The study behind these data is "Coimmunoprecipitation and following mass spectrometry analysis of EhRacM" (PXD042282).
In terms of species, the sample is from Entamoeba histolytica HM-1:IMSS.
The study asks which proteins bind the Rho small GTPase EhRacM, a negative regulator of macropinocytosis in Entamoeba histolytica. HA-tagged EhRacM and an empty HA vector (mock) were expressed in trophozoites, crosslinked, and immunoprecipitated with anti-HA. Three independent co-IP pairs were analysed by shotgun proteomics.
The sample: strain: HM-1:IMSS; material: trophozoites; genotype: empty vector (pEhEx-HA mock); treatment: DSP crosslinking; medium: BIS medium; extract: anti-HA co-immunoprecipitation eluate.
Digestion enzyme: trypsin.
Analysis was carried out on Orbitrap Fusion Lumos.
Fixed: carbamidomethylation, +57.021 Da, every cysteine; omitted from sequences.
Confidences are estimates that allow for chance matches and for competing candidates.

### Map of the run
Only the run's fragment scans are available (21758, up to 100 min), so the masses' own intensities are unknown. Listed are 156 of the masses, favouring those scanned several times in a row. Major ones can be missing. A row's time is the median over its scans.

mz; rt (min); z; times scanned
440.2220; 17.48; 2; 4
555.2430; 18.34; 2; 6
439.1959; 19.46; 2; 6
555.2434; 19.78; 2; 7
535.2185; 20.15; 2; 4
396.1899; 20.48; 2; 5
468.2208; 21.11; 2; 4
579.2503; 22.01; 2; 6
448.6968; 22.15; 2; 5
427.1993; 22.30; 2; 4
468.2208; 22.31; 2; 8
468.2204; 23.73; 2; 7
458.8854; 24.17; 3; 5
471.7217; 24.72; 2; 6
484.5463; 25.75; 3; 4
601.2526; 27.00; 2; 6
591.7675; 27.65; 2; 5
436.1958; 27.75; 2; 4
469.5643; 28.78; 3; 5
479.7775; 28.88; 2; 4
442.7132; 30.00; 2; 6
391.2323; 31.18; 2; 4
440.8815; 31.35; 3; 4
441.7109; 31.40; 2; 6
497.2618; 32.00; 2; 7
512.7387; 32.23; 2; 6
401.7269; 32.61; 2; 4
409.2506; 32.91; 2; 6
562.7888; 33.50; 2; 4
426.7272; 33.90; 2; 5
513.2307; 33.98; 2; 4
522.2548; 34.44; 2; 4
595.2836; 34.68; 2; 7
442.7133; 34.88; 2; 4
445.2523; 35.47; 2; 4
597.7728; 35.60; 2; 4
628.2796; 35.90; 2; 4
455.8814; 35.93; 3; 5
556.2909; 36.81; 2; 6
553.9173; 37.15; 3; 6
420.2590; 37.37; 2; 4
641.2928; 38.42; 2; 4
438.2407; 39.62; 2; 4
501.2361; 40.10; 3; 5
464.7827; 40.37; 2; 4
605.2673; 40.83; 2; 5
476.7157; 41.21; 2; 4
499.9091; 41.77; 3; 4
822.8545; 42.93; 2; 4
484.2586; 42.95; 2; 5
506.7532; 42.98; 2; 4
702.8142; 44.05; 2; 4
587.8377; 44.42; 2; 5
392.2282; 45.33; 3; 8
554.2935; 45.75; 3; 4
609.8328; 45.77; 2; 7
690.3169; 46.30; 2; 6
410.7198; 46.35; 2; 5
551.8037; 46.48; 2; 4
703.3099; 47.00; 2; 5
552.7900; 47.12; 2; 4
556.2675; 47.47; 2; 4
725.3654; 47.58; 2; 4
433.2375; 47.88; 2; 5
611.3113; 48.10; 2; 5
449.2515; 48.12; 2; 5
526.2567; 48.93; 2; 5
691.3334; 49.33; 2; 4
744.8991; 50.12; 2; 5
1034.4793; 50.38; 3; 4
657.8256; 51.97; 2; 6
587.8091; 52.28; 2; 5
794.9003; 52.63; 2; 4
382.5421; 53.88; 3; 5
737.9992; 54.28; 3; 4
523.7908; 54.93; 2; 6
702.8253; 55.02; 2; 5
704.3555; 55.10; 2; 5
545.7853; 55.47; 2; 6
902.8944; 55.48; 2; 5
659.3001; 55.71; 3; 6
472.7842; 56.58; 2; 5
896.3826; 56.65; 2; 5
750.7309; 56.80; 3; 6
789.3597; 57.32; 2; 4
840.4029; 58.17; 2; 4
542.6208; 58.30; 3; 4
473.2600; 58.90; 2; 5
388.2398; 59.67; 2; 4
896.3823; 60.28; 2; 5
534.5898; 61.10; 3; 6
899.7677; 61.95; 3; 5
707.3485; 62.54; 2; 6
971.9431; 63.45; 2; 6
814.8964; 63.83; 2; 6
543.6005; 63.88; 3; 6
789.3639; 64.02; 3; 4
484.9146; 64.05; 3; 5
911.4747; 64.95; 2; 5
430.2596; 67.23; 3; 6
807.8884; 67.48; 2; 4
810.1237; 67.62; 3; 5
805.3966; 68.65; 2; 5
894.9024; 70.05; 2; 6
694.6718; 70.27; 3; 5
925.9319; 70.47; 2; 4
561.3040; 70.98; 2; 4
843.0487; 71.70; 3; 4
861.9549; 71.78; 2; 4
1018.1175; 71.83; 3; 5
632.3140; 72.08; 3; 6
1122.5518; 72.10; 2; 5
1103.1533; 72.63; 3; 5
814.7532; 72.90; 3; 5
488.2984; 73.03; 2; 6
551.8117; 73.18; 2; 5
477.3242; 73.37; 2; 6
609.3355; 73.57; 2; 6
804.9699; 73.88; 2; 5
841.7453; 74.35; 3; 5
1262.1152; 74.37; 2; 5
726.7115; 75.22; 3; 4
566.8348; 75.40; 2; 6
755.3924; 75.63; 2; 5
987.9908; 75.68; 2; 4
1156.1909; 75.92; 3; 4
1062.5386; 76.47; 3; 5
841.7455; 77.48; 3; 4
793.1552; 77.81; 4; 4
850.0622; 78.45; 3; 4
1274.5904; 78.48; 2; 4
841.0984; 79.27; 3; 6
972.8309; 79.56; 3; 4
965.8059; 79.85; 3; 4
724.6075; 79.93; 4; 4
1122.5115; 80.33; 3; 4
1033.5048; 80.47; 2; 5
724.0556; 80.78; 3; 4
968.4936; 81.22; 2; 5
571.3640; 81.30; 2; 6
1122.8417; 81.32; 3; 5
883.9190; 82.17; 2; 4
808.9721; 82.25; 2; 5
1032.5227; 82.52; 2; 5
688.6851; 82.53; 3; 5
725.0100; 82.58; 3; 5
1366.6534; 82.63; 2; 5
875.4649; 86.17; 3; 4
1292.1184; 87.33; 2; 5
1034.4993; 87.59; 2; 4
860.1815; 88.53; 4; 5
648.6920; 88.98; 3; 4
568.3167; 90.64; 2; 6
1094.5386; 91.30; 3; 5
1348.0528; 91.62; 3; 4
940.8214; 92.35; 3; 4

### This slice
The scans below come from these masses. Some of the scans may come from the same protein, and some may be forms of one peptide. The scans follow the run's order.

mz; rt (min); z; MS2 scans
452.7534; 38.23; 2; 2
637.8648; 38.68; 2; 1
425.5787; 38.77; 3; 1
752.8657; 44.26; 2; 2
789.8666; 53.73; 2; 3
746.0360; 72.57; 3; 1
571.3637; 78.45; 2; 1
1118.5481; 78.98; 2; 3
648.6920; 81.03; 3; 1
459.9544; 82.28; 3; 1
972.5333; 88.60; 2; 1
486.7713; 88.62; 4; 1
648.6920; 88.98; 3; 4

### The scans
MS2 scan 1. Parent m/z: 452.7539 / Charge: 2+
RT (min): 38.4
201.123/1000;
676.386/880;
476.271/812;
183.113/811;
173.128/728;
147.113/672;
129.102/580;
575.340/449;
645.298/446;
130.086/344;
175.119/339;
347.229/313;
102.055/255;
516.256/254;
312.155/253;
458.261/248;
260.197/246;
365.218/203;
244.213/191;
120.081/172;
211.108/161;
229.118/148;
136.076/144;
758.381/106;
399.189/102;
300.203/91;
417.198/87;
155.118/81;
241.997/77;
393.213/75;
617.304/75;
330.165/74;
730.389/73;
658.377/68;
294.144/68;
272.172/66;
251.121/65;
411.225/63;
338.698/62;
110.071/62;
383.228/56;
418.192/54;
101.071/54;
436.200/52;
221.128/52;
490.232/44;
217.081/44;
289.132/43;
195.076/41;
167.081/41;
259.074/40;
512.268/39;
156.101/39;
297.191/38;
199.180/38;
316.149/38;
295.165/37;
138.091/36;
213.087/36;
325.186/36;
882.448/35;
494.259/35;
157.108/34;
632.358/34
First choice: EVTVESIK
Assignment confidence: 99%
From: Glyceraldehyde-3-phosphate dehydrogenase (EHI_008200, C4LVR9)
Annotated peaks:
201.123/1000 a2;
676.386/880 y6;
476.271/812 y4;
183.113/811 ?;
173.128/728 ?;
147.113/672 y1;
129.102/580 y1-H2O;
575.340/449 y5;
645.298/446 ?;
130.086/344 y1-NH3;
175.119/339 ?;
347.229/313 y3;
102.055/255 a1;
516.256/254 ?;
312.155/253 b3-H2O;
458.261/248 y4-H2O;
260.197/246 y2;
365.218/203 ?;
244.213/191 ?;
120.081/172 ?;
211.108/161 b2-H2O;
229.118/148 b2;
136.076/144 ?;
758.381/106 ?;
399.189/102 ?;
300.203/91 ?;
417.198/87 int. TVES;
155.118/81 ?;
241.997/77 ?;
393.213/75 ?;
617.304/75 ?;
330.165/74 b3;
730.389/73 ?;
658.377/68 y6-H2O;
294.144/68 ?;
272.172/66 ?;
251.121/65 ?;
411.225/63 b4-H2O;
338.698/62 y6++;
110.071/62 ?;
383.228/56 ?;
418.192/54 ?;
101.071/54 ?;
436.200/52 ?;
221.128/52 ?;
490.232/44 ?;
217.081/44 int. ES;
289.132/43 ?;
195.076/41 ?;
167.081/41 ?;
259.074/40 ?;
512.268/39 ?;
156.101/39 ?;
297.191/38 ?;
199.180/38 ?;
316.149/38 int. VES;
295.165/37 ?;
138.091/36 ?;
213.087/36 ?;
325.186/36 ?;
882.448/35 ?;
494.259/35 ?;
157.108/34 ?;
632.358/34 ?

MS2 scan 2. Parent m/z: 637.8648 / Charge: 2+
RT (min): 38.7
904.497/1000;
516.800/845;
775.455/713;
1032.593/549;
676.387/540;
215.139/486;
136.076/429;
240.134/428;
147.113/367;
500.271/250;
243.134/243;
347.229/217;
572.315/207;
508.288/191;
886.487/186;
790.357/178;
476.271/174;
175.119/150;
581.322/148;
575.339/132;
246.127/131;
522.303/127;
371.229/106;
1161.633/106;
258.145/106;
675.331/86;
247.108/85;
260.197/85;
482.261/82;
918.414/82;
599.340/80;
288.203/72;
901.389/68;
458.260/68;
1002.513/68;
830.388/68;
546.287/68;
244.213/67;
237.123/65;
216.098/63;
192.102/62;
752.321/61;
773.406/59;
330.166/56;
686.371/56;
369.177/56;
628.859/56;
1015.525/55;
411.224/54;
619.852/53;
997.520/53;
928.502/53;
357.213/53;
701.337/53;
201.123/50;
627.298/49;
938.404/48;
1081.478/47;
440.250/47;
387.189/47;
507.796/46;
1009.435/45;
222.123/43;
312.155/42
Relative to scan 1, the neutral mass is about 370.22 Da heavier. Recurring here: scan 1's y1, y2, y3, y4, y5 and y6. Shifted by that mass: that scan's b2 to 599.340 (b5 here).
First choice: LEKEVTVESIK
Assignment confidence: 99%
From: Glyceraldehyde-3-phosphate dehydrogenase (EHI_008200, C4LVR9)
Annotated peaks:
904.497/1000 y8;
516.800/845 y9++;
775.455/713 y7;
1032.593/549 y9;
676.387/540 y6;
215.139/486 a2;
136.076/429 ?;
240.134/428 ?;
147.113/367 y1;
500.271/250 b4;
243.134/243 b2;
347.229/217 y3;
572.315/207 y10-H2O++;
508.288/191 y9-NH3++;
886.487/186 y8-H2O;
790.357/178 ?;
476.271/174 y4;
175.119/150 ?;
581.322/148 y10++;
575.339/132 y5;
246.127/131 ?;
522.303/127 ?;
371.229/106 b3;
1161.633/106 y10;
258.145/106 ?;
675.331/86 ?;
247.108/85 ?;
260.197/85 y2;
482.261/82 b4-H2O;
918.414/82 ?;
599.340/80 b5;
288.203/72 ?;
901.389/68 ?;
458.260/68 y4-H2O;
1002.513/68 ?;
830.388/68 ?;
546.287/68 ?;
244.213/67 ?;
237.123/65 ?;
216.098/63 ?;
192.102/62 ?;
752.321/61 ?;
773.406/59 ?;
330.166/56 int. EVT;
686.371/56 ?;
369.177/56 int. EKE-H2O;
628.859/56 parent-H2O++;
1015.525/55 b9;
411.224/54 ?;
619.852/53 ?;
997.520/53 b9-H2O;
928.502/53 b8;
357.213/53 int. KEV;
701.337/53 ?;
201.123/50 int. VT;
627.298/49 ?;
938.404/48 ?;
1081.478/47 ?;
440.250/47 ?;
387.189/47 int. EKE;
507.796/46 y9-H2O++;
1009.435/45 ?;
222.123/43 ?;
312.155/42 int. EVT-H2O
Likely interfering peptide: KEISNEEYQDEEEIR (3+, m/z 637.63): 175.119 = y1; 258.145 = b2; 288.203 = y2; 546.287 = y4; 675.331 = y5; 790.357 = y6; 830.388 = b7; 918.414 = y7; 1081.478 = y8

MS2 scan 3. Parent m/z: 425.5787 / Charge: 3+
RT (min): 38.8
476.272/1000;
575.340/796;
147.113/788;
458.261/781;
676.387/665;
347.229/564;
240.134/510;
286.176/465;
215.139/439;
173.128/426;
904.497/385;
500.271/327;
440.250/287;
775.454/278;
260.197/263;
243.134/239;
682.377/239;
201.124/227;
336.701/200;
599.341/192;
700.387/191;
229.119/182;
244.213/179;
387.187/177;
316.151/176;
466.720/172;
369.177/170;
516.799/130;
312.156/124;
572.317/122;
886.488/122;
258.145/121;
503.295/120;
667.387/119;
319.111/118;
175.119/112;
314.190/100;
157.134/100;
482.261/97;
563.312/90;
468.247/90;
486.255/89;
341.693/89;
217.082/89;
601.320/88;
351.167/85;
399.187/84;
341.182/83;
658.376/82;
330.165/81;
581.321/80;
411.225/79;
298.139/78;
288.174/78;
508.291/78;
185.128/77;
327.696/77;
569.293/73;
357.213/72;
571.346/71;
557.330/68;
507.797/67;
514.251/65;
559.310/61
The same neutral mass as scan 2, in a different charge state and at about the same time. Recurring here: that scan's y3, y4, y5, y6, y7, y8, y9++ and y10++.
First choice: LEKEVTVESIK
Assignment confidence: 99%
From: Glyceraldehyde-3-phosphate dehydrogenase (EHI_008200, C4LVR9)
Annotated peaks:
476.272/1000 y4;
575.340/796 y5;
147.113/788 y1;
458.261/781 y4-H2O;
676.387/665 y6;
347.229/564 y3;
240.134/510 int. EK-H2O;
286.176/465 ?;
215.139/439 a2;
173.128/426 int. VT-CO;
904.497/385 y8;
500.271/327 b4;
440.250/287 ?;
775.454/278 y7;
260.197/263 y2;
243.134/239 b2;
682.377/239 b6-H2O;
201.124/227 int. VT;
336.701/200 ?;
599.341/192 b5;
700.387/191 b6;
229.119/182 int. EV;
244.213/179 ?;
387.187/177 int. EKE;
316.151/176 int. VES;
466.720/172 ?;
369.177/170 int. EKE-H2O;
516.799/130 y9++;
312.156/124 int. EVT-H2O;
572.317/122 y10-H2O++;
886.488/122 y8-H2O;
258.145/121 int. EK;
503.295/120 ?;
667.387/119 ?;
319.111/118 ?;
175.119/112 ?;
314.190/100 ?;
157.134/100 ?;
482.261/97 b4-H2O;
563.312/90 ?;
468.247/90 ?;
486.255/89 int. EKEV;
341.693/89 b6-H2O++;
217.082/89 int. ES;
601.320/88 ?;
351.167/85 ?;
399.187/84 ?;
341.182/83 ?;
658.376/82 y6-H2O;
330.165/81 int. EVT;
581.321/80 y10++;
411.225/79 ?;
298.139/78 int. VES-H2O;
288.174/78 y5++;
508.291/78 y9-NH3++;
185.128/77 ?;
327.696/77 ?;
569.293/73 ?;
357.213/72 int. KEV;
571.346/71 a5;
557.330/68 y5-H2O;
507.797/67 y9-H2O++;
514.251/65 ?;
559.310/61 ?

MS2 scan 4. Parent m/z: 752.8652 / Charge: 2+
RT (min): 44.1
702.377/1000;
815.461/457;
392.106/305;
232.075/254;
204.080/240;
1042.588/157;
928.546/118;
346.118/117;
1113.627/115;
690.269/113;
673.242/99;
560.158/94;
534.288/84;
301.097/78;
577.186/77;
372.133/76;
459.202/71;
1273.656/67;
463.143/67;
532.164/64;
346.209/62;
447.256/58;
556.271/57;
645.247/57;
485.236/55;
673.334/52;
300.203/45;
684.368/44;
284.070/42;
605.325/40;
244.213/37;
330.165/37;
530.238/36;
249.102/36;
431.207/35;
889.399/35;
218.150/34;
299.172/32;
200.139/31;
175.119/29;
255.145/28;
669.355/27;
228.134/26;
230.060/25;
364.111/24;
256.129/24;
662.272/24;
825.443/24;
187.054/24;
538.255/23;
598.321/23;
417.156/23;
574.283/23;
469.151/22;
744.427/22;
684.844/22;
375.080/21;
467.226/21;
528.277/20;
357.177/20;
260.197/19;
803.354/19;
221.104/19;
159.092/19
First choice: CACANIIPASTGAAK
Assignment confidence: 99%
From: Glyceraldehyde-3-phosphate dehydrogenase (EHI_008200, C4LVR9)
Annotated peaks:
702.377/1000 y8;
815.461/457 y9;
392.106/305 b3;
232.075/254 b2;
204.080/240 a2;
1042.588/157 y11;
928.546/118 y10;
346.118/117 int. CAN;
1113.627/115 y12;
690.269/113 b6;
673.242/99 b6-NH3;
560.158/94 b5-NH3;
534.288/84 y6;
301.097/78 ?;
577.186/77 b5;
372.133/76 ?;
459.202/71 int. CANI;
1273.656/67 y13;
463.143/67 b4;
532.164/64 ?;
346.209/62 y4;
447.256/58 y5;
556.271/57 ?;
645.247/57 ?;
485.236/55 int. PASTGA;
673.334/52 ?;
300.203/45 ?;
684.368/44 y8-H2O;
284.070/42 ?;
605.325/40 y7;
244.213/37 ?;
330.165/37 ?;
530.238/36 ?;
249.102/36 ?;
431.207/35 ?;
889.399/35 ?;
218.150/34 y2;
299.172/32 int. ANI;
200.139/31 y2-H2O;
175.119/29 ?;
255.145/28 ?;
669.355/27 ?;
228.134/26 int. NI;
230.060/25 ?;
364.111/24 a3;
256.129/24 int. PAS;
662.272/24 a6;
825.443/24 ?;
187.054/24 ?;
538.255/23 ?;
598.321/23 ?;
417.156/23 int. ACAN;
574.283/23 ?;
469.151/22 ?;
744.427/22 ?;
684.844/22 ?;
375.080/21 ?;
467.226/21 ?;
528.277/20 ?;
357.177/20 int. PAST;
260.197/19 ?;
803.354/19 b7;
221.104/19 ?;
159.092/19 ?

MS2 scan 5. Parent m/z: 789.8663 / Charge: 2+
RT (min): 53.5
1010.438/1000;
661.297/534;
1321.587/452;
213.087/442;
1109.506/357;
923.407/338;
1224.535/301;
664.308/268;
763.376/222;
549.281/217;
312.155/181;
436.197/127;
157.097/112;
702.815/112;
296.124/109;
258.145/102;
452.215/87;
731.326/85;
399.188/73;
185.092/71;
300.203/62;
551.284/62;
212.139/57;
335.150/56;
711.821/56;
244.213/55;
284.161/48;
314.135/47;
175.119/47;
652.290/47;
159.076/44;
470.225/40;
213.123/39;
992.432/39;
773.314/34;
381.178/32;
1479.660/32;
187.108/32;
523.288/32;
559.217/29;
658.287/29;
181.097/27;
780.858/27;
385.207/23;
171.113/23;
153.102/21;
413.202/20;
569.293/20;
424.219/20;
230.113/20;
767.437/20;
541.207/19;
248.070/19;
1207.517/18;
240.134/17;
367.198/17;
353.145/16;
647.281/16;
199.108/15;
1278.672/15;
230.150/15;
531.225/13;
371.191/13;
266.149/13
First choice: VGTPDVSCVDLTCR
Assignment confidence: 99%
From: Glyceraldehyde-3-phosphate dehydrogenase (EHI_008200, C4LVR9)
Annotated peaks:
1010.438/1000 y8;
661.297/534 y11++;
1321.587/452 y11;
213.087/442 int. PD;
1109.506/357 y9;
923.407/338 y7;
1224.535/301 y10;
664.308/268 y5;
763.376/222 y6;
549.281/217 y4;
312.155/181 int. PDV;
436.197/127 y3;
157.097/112 b2;
702.815/112 y12-H2O++;
296.124/109 int. TPD-H2O;
258.145/102 b3;
452.215/87 b5-H2O;
731.326/85 y13-H2O++;
399.188/73 int. PDVS;
185.092/71 int. PD-CO;
300.203/62 ?;
551.284/62 b6-H2O;
212.139/57 ?;
335.150/56 y2;
711.821/56 y12++;
244.213/55 ?;
284.161/48 ?;
314.135/47 int. TPD;
175.119/47 y1;
652.290/47 y11-H2O++;
159.076/44 int. GT;
470.225/40 b5;
213.123/39 ?;
992.432/39 y8-H2O;
773.314/34 ?;
381.178/32 ?;
1479.660/32 y13;
187.108/32 int. VS;
523.288/32 ?;
559.217/29 int. PDVSC;
658.287/29 int. PDVSCV;
181.097/27 int. TP-H2O;
780.858/27 parent-H2O++;
385.207/23 ?;
171.113/23 int. TP-CO;
153.102/21 ?;
413.202/20 int. TPDV;
569.293/20 b6;
424.219/20 ?;
230.113/20 ?;
767.437/20 ?;
541.207/19 ?;
248.070/19 int. SC;
1207.517/18 y10-NH3;
240.134/17 b3-H2O;
367.198/17 ?;
353.145/16 ?;
647.281/16 y5-NH3;
199.108/15 int. TP;
1278.672/15 ?;
230.150/15 a3;
531.225/13 ?;
371.191/13 ?;
266.149/13 ?

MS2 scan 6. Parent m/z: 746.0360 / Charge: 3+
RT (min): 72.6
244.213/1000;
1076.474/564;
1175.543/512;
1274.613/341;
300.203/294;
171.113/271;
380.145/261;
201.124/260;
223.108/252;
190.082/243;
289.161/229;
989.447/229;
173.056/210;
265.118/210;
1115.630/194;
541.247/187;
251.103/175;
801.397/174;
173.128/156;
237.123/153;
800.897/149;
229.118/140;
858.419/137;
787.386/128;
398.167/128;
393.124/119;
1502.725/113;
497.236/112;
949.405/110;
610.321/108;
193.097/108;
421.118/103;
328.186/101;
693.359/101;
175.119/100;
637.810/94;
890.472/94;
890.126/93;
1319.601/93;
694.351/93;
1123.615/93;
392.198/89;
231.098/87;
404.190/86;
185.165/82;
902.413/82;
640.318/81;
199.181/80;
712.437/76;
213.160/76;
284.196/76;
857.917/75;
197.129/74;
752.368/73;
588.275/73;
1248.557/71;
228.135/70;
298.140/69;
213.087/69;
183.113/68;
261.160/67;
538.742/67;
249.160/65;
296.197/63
First choice: GILGYTEDLVVSSDFVHDNR
Assignment confidence: 99%
From: Glyceraldehyde-3-phosphate dehydrogenase (EHI_008200, C4LVR9)
Annotated peaks:
244.213/1000 ?;
1076.474/564 y9;
1175.543/512 y10;
1274.613/341 y11;
300.203/294 ?;
171.113/271 b2;
380.145/261 ?;
201.124/260 ?;
223.108/252 ?;
190.082/243 ?;
289.161/229 y2;
989.447/229 y8;
173.056/210 ?;
265.118/210 ?;
1115.630/194 ?;
541.247/187 y4;
251.103/175 ?;
801.397/174 ?;
173.128/156 ?;
237.123/153 ?;
800.897/149 ?;
229.118/140 ?;
858.419/137 ?;
787.386/128 y6;
398.167/128 ?;
393.124/119 ?;
1502.725/113 y13;
497.236/112 ?;
949.405/110 ?;
610.321/108 ?;
193.097/108 ?;
421.118/103 ?;
328.186/101 int. DLV;
693.359/101 ?;
175.119/100 y1;
637.810/94 y11++;
890.472/94 ?;
890.126/93 ?;
1319.601/93 ?;
694.351/93 y12++;
1123.615/93 ?;
392.198/89 ?;
231.098/87 ?;
404.190/86 y3;
185.165/82 ?;
902.413/82 y7;
640.318/81 y5;
199.181/80 ?;
712.437/76 ?;
213.160/76 ?;
284.196/76 b3;
857.917/75 ?;
197.129/74 ?;
752.368/73 ?;
588.275/73 y10++;
1248.557/71 ?;
228.135/70 ?;
298.140/69 ?;
213.087/69 ?;
183.113/68 ?;
261.160/67 ?;
538.742/67 y9++;
249.160/65 ?;
296.197/63 ?

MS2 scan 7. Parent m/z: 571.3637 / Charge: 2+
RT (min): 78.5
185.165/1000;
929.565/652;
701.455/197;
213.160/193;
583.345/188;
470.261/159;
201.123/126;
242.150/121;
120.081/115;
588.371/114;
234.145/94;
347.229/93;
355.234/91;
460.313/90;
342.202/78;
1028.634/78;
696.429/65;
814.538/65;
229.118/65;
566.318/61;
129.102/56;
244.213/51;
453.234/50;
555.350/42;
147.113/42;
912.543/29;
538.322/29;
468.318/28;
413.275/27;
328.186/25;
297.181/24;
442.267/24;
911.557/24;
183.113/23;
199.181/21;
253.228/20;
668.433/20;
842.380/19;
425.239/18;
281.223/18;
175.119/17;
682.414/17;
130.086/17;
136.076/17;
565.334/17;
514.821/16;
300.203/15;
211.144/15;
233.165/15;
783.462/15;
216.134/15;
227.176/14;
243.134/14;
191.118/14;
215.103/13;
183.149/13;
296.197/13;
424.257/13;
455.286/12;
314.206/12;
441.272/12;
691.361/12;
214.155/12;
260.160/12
First choice: LVDLIQIISK
Assignment confidence: 99%
From: Glyceraldehyde-3-phosphate dehydrogenase (EHI_008200, C4LVR9)
Annotated peaks:
185.165/1000 a2;
929.565/652 y8;
701.455/197 y6;
213.160/193 b2;
583.345/188 ?;
470.261/159 int. DLIQ;
201.123/126 int. IS;
242.150/121 int. IQ;
120.081/115 ?;
588.371/114 y5;
234.145/94 y2;
347.229/93 y3;
355.234/91 int. LIQ;
460.313/90 y4;
342.202/78 int. DLI;
1028.634/78 y9;
696.429/65 ?;
814.538/65 y7;
229.118/65 int. DL;
566.318/61 ?;
129.102/56 y1-H2O;
244.213/51 ?;
453.234/50 ?;
555.350/42 ?;
147.113/42 y1;
912.543/29 y8-NH3;
538.322/29 ?;
468.318/28 int. LIQI;
413.275/27 a4;
328.186/25 b3;
297.181/24 ?;
442.267/24 int. QIIS;
911.557/24 y8-H2O;
183.113/23 int. IS-H2O;
199.181/21 int. LI-CO;
253.228/20 ?;
668.433/20 ?;
842.380/19 ?;
425.239/18 ?;
281.223/18 ?;
175.119/17 ?;
682.414/17 b6;
130.086/17 y1-NH3;
136.076/17 ?;
565.334/17 ?;
514.821/16 y9++;
300.203/15 ?;
211.144/15 ?;
233.165/15 ?;
783.462/15 ?;
216.134/15 y2-H2O;
227.176/14 int. LI;
243.134/14 ?;
191.118/14 ?;
215.103/13 int. VD;
183.149/13 ?;
296.197/13 int. IIS-H2O;
424.257/13 ?;
455.286/12 ?;
314.206/12 int. IIS;
441.272/12 b4;
691.361/12 ?;
214.155/12 int. IQ-CO;
260.160/12 ?

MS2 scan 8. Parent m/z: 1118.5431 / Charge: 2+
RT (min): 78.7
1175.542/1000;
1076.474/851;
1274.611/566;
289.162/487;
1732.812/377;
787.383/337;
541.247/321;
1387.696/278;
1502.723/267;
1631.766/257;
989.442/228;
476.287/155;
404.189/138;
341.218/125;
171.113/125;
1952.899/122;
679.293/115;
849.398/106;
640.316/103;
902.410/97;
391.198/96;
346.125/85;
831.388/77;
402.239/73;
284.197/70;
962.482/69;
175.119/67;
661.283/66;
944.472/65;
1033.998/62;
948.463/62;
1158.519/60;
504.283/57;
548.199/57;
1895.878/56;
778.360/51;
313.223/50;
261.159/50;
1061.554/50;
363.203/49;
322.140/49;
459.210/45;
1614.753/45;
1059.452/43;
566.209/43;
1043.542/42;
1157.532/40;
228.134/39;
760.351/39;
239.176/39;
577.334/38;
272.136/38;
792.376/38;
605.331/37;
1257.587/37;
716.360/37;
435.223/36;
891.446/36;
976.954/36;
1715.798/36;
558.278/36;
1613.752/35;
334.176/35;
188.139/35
Same neutral mass as scan 6, at another charge, but 6 min later. Recurring here: that scan's y5, y6, y7, y8, y9, y10, y11 and y13.
First choice: GILGYTEDLVVSSDFVHDNR
Assignment confidence: 99%
From: Glyceraldehyde-3-phosphate dehydrogenase (EHI_008200, C4LVR9)
Annotated peaks:
1175.542/1000 y10;
1076.474/851 y9;
1274.611/566 y11;
289.162/487 y2;
1732.812/377 y15;
787.383/337 y6;
541.247/321 y4;
1387.696/278 y12;
1502.723/267 y13;
1631.766/257 y14;
989.442/228 y8;
476.287/155 a5;
404.189/138 y3;
341.218/125 b4;
171.113/125 b2;
1952.899/122 y17;
679.293/115 ?;
849.398/106 b8;
640.316/103 y5;
902.410/97 y7;
391.198/96 ?;
346.125/85 int. TED;
831.388/77 b8-H2O;
402.239/73 ?;
284.197/70 b3;
962.482/69 b9;
175.119/67 y1;
661.283/66 ?;
944.472/65 b9-H2O;
1033.998/62 ?;
948.463/62 ?;
1158.519/60 y10-NH3;
504.283/57 b5;
548.199/57 ?;
1895.878/56 y16;
778.360/51 ?;
313.223/50 a4;
261.159/50 ?;
1061.554/50 b10;
363.203/49 ?;
322.140/49 int. GYT;
459.210/45 int. TEDL;
1614.753/45 y14-H2O 13C;
1059.452/43 y9-NH3;
566.209/43 ?;
1043.542/42 b10-H2O;
1157.532/40 y10-H2O;
228.134/39 ?;
760.351/39 ?;
239.176/39 ?;
577.334/38 a6;
272.136/38 y2-NH3;
792.376/38 ?;
605.331/37 b6;
1257.587/37 y11-NH3;
716.360/37 b7-H2O;
435.223/36 int. LGYT;
891.446/36 ?;
976.954/36 y17++;
1715.798/36 y15-NH3;
558.278/36 ?;
1613.752/35 y14-H2O;
334.176/35 int. LGY;
188.139/35 ?

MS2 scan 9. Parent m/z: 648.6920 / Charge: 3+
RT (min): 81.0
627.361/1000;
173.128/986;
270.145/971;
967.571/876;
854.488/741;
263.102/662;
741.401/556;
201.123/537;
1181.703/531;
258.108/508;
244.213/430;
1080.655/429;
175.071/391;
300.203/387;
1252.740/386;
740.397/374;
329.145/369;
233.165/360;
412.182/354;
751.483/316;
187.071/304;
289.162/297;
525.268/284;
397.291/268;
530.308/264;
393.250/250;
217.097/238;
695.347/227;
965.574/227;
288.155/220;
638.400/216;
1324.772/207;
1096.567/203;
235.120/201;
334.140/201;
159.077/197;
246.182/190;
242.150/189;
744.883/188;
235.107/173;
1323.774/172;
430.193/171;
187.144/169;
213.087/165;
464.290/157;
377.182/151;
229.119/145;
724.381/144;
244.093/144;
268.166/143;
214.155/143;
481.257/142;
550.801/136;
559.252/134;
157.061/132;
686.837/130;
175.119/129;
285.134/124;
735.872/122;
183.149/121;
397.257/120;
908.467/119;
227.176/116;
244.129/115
First choice: SSIFDAAATILLNPHFVK
Assignment confidence: 99%
From: Glyceraldehyde-3-phosphate dehydrogenase (EHI_008200, C4LVR9)
Annotated peaks:
627.361/1000 y5;
173.128/986 ?;
270.145/971 b3-H2O;
967.571/876 y8;
854.488/741 y7;
263.102/662 ?;
741.401/556 y6;
201.123/537 ?;
1181.703/531 y10;
258.108/508 int. DAA;
244.213/430 ?;
1080.655/429 y9;
175.071/391 b2;
300.203/387 ?;
1252.740/386 y11;
740.397/374 ?;
329.145/369 int. DAAA;
233.165/360 ?;
412.182/354 ?;
751.483/316 ?;
187.071/304 ?;
289.162/297 ?;
525.268/284 ?;
397.291/268 ?;
530.308/264 y4;
393.250/250 y3;
217.097/238 ?;
695.347/227 ?;
965.574/227 ?;
288.155/220 b3;
638.400/216 ?;
1324.772/207 y12 13C;
1096.567/203 ?;
235.120/201 ?;
334.140/201 int. FDA;
159.077/197 ?;
246.182/190 y2;
242.150/189 ?;
744.883/188 ?;
235.107/173 ?;
1323.774/172 y12;
430.193/171 ?;
187.144/169 ?;
213.087/165 ?;
464.290/157 ?;
377.182/151 ?;
229.119/145 ?;
724.381/144 y6-NH3;
244.093/144 ?;
268.166/143 ?;
214.155/143 ?;
481.257/142 int. PHFV;
550.801/136 ?;
559.252/134 ?;
157.061/132 b2-H2O;
686.837/130 ?;
175.119/129 ?;
285.134/124 ?;
735.872/122 ?;
183.149/121 ?;
397.257/120 ?;
908.467/119 ?;
227.176/116 ?;
244.129/115 int. AAT

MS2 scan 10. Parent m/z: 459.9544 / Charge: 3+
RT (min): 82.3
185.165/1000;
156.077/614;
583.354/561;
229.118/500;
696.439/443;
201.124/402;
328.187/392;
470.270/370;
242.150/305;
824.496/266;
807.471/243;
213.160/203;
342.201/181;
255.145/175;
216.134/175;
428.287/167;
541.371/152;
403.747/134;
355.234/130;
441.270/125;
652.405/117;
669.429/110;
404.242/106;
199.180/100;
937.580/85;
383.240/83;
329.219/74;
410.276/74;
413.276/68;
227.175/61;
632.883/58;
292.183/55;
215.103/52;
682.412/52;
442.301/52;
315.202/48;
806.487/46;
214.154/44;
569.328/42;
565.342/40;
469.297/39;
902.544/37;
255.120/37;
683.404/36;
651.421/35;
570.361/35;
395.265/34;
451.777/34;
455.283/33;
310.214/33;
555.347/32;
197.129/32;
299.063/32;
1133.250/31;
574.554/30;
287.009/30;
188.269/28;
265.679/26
Relative to scan 7, this peptide measures about 236.13 Da heavier. Recurring here: scan 7's b2, b3, b4 and b6. Moved by the same mass: scan 7's y1 to 383.240 (y3 here), y2 to 470.270 (y4 here), y3 to 583.354 (y5 here), y4 to 696.439 (y6 here), y5 to 824.496 (y7 here).
First choice: LVDLIQIISKVH
Assignment confidence: 99%
From: Glyceraldehyde-3-phosphate dehydrogenase (EHI_008200, C4LVR9)
Annotated peaks:
185.165/1000 a2;
156.077/614 y1;
583.354/561 y5;
229.118/500 int. DL;
696.439/443 y6;
201.124/402 int. IS;
328.187/392 b3;
470.270/370 y4;
242.150/305 int. IQ;
824.496/266 y7;
807.471/243 y7-NH3;
213.160/203 b2;
342.201/181 int. DLI;
255.145/175 y2;
216.134/175 int. SK;
428.287/167 int. ISKV;
541.371/152 ?;
403.747/134 y7-H2O++;
355.234/130 int. LIQ;
441.270/125 b4;
652.405/117 ?;
669.429/110 ?;
404.242/106 y7-NH3++;
199.180/100 int. LI-CO;
937.580/85 y8;
383.240/83 y3;
329.219/74 int. ISK;
410.276/74 ?;
413.276/68 a4;
227.175/61 int. LI;
632.883/58 y11++;
292.183/55 y5++;
215.103/52 int. VD;
682.412/52 b6;
442.301/52 int. IISK;
315.202/48 int. SKV;
806.487/46 y7-H2O;
214.154/44 int. IQ-CO;
569.328/42 ?;
565.342/40 y5-H2O;
469.297/39 y8++;
902.544/37 ?;
255.120/37 ?;
683.404/36 ?;
651.421/35 ?;
570.361/35 ?;
395.265/34 ?;
451.777/34 ?;
455.283/33 ?;
310.214/33 ?;
555.347/32 ?;
197.129/32 ?;
299.063/32 ?;
1133.250/31 ?;
574.554/30 ?;
287.009/30 ?;
188.269/28 ?;
265.679/26 ?

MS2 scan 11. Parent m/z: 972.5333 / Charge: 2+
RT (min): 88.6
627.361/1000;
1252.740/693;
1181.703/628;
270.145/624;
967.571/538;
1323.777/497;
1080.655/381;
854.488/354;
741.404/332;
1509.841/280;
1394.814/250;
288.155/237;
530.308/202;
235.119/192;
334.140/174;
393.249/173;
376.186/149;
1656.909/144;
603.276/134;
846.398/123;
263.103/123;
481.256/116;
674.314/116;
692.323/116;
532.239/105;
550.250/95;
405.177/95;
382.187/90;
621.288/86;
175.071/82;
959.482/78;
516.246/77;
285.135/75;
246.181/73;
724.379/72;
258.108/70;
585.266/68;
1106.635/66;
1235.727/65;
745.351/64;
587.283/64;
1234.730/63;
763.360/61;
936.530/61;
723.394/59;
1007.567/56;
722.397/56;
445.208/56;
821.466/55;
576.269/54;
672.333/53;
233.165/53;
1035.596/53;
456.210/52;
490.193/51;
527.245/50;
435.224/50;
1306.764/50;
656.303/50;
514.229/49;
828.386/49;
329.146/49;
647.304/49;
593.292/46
The same neutral mass as scan 9, in a different charge state, but 8 min later. Recurring here: scan 9's y5, y6, y7, y8, y9, y10, y11 and y12.
First choice: SSIFDAAATILLNPHFVK
Assignment confidence: 99%
From: Glyceraldehyde-3-phosphate dehydrogenase (EHI_008200, C4LVR9)
Annotated peaks:
627.361/1000 y5;
1252.740/693 y11;
1181.703/628 y10;
270.145/624 b3-H2O;
967.571/538 y8;
1323.777/497 y12;
1080.655/381 y9;
854.488/354 y7;
741.404/332 y6;
1509.841/280 y14;
1394.814/250 y13;
288.155/237 b3;
530.308/202 y4;
235.119/192 int. PH;
334.140/174 int. FDA;
393.249/173 y3;
376.186/149 int. IFD;
1656.909/144 y15;
603.276/134 b6-H2O;
846.398/123 b9-H2O;
263.103/123 int. FD;
481.256/116 int. PHFV;
674.314/116 b7-H2O;
692.323/116 b7;
532.239/105 b5-H2O;
550.250/95 b5;
405.177/95 int. FDAA;
382.187/90 int. PHF;
621.288/86 b6;
175.071/82 b2;
959.482/78 b10-H2O;
516.246/77 ?;
285.135/75 int. HF;
246.181/73 y2;
724.379/72 y6-NH3;
258.108/70 int. DAA;
585.266/68 ?;
1106.635/66 ?;
1235.727/65 y11-H2O 13C;
745.351/64 b8-H2O;
587.283/64 ?;
1234.730/63 y11-H2O;
763.360/61 b8;
936.530/61 ?;
723.394/59 ?;
1007.567/56 ?;
722.397/56 ?;
445.208/56 ?;
821.466/55 ?;
576.269/54 ?;
672.333/53 ?;
233.165/53 ?;
1035.596/53 ?;
456.210/52 ?;
490.193/51 ?;
527.245/50 ?;
435.224/50 b4;
1306.764/50 ?;
656.303/50 ?;
514.229/49 ?;
828.386/49 ?;
329.146/49 int. DAAA;
647.304/49 ?;
593.292/46 a6

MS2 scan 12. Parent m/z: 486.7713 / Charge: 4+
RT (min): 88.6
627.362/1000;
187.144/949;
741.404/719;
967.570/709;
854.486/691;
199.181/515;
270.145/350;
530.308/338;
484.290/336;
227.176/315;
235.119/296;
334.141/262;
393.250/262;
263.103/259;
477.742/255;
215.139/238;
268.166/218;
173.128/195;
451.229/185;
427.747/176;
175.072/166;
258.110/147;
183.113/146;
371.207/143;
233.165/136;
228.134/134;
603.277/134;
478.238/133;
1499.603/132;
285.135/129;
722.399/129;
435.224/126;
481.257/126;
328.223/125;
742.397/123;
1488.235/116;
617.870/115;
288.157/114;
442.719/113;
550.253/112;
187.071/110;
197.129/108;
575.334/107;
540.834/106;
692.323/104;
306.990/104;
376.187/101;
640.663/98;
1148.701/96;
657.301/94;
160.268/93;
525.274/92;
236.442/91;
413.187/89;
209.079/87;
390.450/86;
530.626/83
The same neutral mass as scan 9, in a different charge state, but 8 min later. Recurring here: scan 9's b2, b3, y3, y4, y5, y6, y7 and y8.
First choice: SSIFDAAATILLNPHFVK
Assignment confidence: 99%
From: Glyceraldehyde-3-phosphate dehydrogenase (EHI_008200, C4LVR9)
Annotated peaks:
627.362/1000 y5;
187.144/949 int. TI-CO;
741.404/719 y6;
967.570/709 y8;
854.486/691 y7;
199.181/515 int. IL-CO;
270.145/350 b3-H2O;
530.308/338 y4;
484.290/336 y8++;
227.176/315 int. IL;
235.119/296 int. PH;
334.141/262 int. FDA;
393.250/262 y3;
263.103/259 int. FD;
477.742/255 ?;
215.139/238 int. TI;
268.166/218 ?;
173.128/195 ?;
451.229/185 ?;
427.747/176 y7++;
175.072/166 b2;
258.110/147 int. DAA;
183.113/146 ?;
371.207/143 y6++;
233.165/136 ?;
228.134/134 int. LN;
603.277/134 b6-H2O;
478.238/133 ?;
1499.603/132 ?;
285.135/129 int. HF;
722.399/129 ?;
435.224/126 b4;
481.257/126 int. PHFV;
328.223/125 int. TIL;
742.397/123 ?;
1488.235/116 ?;
617.870/115 y11-H2O++;
288.157/114 b3;
442.719/113 ?;
550.253/112 b5;
187.071/110 int. DA;
197.129/108 y3++;
575.334/107 ?;
540.834/106 y9++;
692.323/104 b7;
306.990/104 ?;
376.187/101 int. IFD;
640.663/98 ?;
1148.701/96 ?;
657.301/94 ?;
160.268/93 ?;
525.274/92 ?;
236.442/91 ?;
413.187/89 ?;
209.079/87 ?;
390.450/86 ?;
530.626/83 ?

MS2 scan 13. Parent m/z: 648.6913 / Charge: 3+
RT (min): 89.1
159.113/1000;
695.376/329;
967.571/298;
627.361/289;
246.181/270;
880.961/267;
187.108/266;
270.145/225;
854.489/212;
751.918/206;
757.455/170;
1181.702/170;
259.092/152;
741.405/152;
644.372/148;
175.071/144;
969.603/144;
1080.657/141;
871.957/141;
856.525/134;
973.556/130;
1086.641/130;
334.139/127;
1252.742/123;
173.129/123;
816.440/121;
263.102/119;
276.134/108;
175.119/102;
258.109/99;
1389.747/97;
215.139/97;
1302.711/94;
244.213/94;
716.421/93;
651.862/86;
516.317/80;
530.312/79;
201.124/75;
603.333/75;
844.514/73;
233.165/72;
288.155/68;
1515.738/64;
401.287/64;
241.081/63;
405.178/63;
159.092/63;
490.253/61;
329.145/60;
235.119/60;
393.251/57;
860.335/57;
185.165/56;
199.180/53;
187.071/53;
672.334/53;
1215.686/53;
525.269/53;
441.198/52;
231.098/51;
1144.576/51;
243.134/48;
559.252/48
The same neutral mass as scan 11, at another charge. Recurring here: that scan's y4, y5, y6, y7, y8, y9, y10 and y11.
First choice: SSIFDAAATILLNPHFVK
Assignment confidence: 99%
From: Glyceraldehyde-3-phosphate dehydrogenase (EHI_008200, C4LVR9)
Annotated peaks:
159.113/1000 ?;
695.376/329 ?;
967.571/298 y8;
627.361/289 y5;
246.181/270 y2;
880.961/267 ?;
187.108/266 ?;
270.145/225 b3-H2O;
854.489/212 y7;
751.918/206 ?;
757.455/170 ?;
1181.702/170 y10;
259.092/152 ?;
741.405/152 y6;
644.372/148 ?;
175.071/144 b2;
969.603/144 ?;
1080.657/141 y9;
871.957/141 ?;
856.525/134 ?;
973.556/130 ?;
1086.641/130 ?;
334.139/127 int. FDA;
1252.742/123 y11;
173.129/123 ?;
816.440/121 ?;
263.102/119 ?;
276.134/108 ?;
175.119/102 ?;
258.109/99 int. DAA;
1389.747/97 ?;
215.139/97 ?;
1302.711/94 ?;
244.213/94 ?;
716.421/93 ?;
651.862/86 ?;
516.317/80 ?;
530.312/79 y4;
201.124/75 ?;
603.333/75 ?;
844.514/73 ?;
233.165/72 ?;
288.155/68 b3;
1515.738/64 ?;
401.287/64 ?;
241.081/63 ?;
405.178/63 int. FDAA;
159.092/63 ?;
490.253/61 ?;
329.145/60 int. DAAA;
235.119/60 ?;
393.251/57 y3;
860.335/57 ?;
185.165/56 ?;
199.180/53 ?;
187.071/53 ?;
672.334/53 ?;
1215.686/53 ?;
525.269/53 ?;
441.198/52 ?;
231.098/51 ?;
1144.576/51 ?;
243.134/48 ?;
559.252/48 ?
Likely interfering peptide: SVEELSSEIEKIIEDVK (3+, m/z 649.68): 187.108 = b2; 490.253 = y4; 603.333 = y5; 716.421 = y6; 844.514 = y7; 973.556 = y8; 1086.641 = y9; 1215.686 = y10; 1302.711 = y11; 1389.747 = y12

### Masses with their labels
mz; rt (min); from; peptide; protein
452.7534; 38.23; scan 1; EVTVESIK; Glyceraldehyde-3-phosphate dehydrogenase (C4LVR9)
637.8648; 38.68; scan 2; LEKEVTVESIK; Glyceraldehyde-3-phosphate dehydrogenase (C4LVR9)
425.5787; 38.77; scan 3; LEKEVTVESIK; Glyceraldehyde-3-phosphate dehydrogenase (C4LVR9)
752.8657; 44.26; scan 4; CACANIIPASTGAAK; Glyceraldehyde-3-phosphate dehydrogenase (C4LVR9)
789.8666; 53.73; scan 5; VGTPDVSCVDLTCR; Glyceraldehyde-3-phosphate dehydrogenase (C4LVR9)
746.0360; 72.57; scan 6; GILGYTEDLVVSSDFVHDNR; Glyceraldehyde-3-phosphate dehydrogenase (C4LVR9)
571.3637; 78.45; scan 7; LVDLIQIISK; Glyceraldehyde-3-phosphate dehydrogenase (C4LVR9)
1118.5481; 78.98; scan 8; GILGYTEDLVVSSDFVHDNR; Glyceraldehyde-3-phosphate dehydrogenase (C4LVR9)
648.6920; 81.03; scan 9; SSIFDAAATILLNPHFVK; Glyceraldehyde-3-phosphate dehydrogenase (C4LVR9)
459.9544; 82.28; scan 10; LVDLIQIISKVH; Glyceraldehyde-3-phosphate dehydrogenase (C4LVR9)
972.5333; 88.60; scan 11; SSIFDAAATILLNPHFVK; Glyceraldehyde-3-phosphate dehydrogenase (C4LVR9)
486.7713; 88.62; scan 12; SSIFDAAATILLNPHFVK; Glyceraldehyde-3-phosphate dehydrogenase (C4LVR9)
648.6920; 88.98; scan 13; SSIFDAAATILLNPHFVK; Glyceraldehyde-3-phosphate dehydrogenase (C4LVR9)

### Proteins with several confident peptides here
- Scans 1, 2, 3, 4, 5, 6, 7, 8, 9, 10, 11, 12 and 13: 8 peptides of Glyceraldehyde-3-phosphate dehydrogenase (EHI_008200, C4LVR9). These scans cover residues 200-214, 234-258, 271-308 and 323-334 of its 334 residues.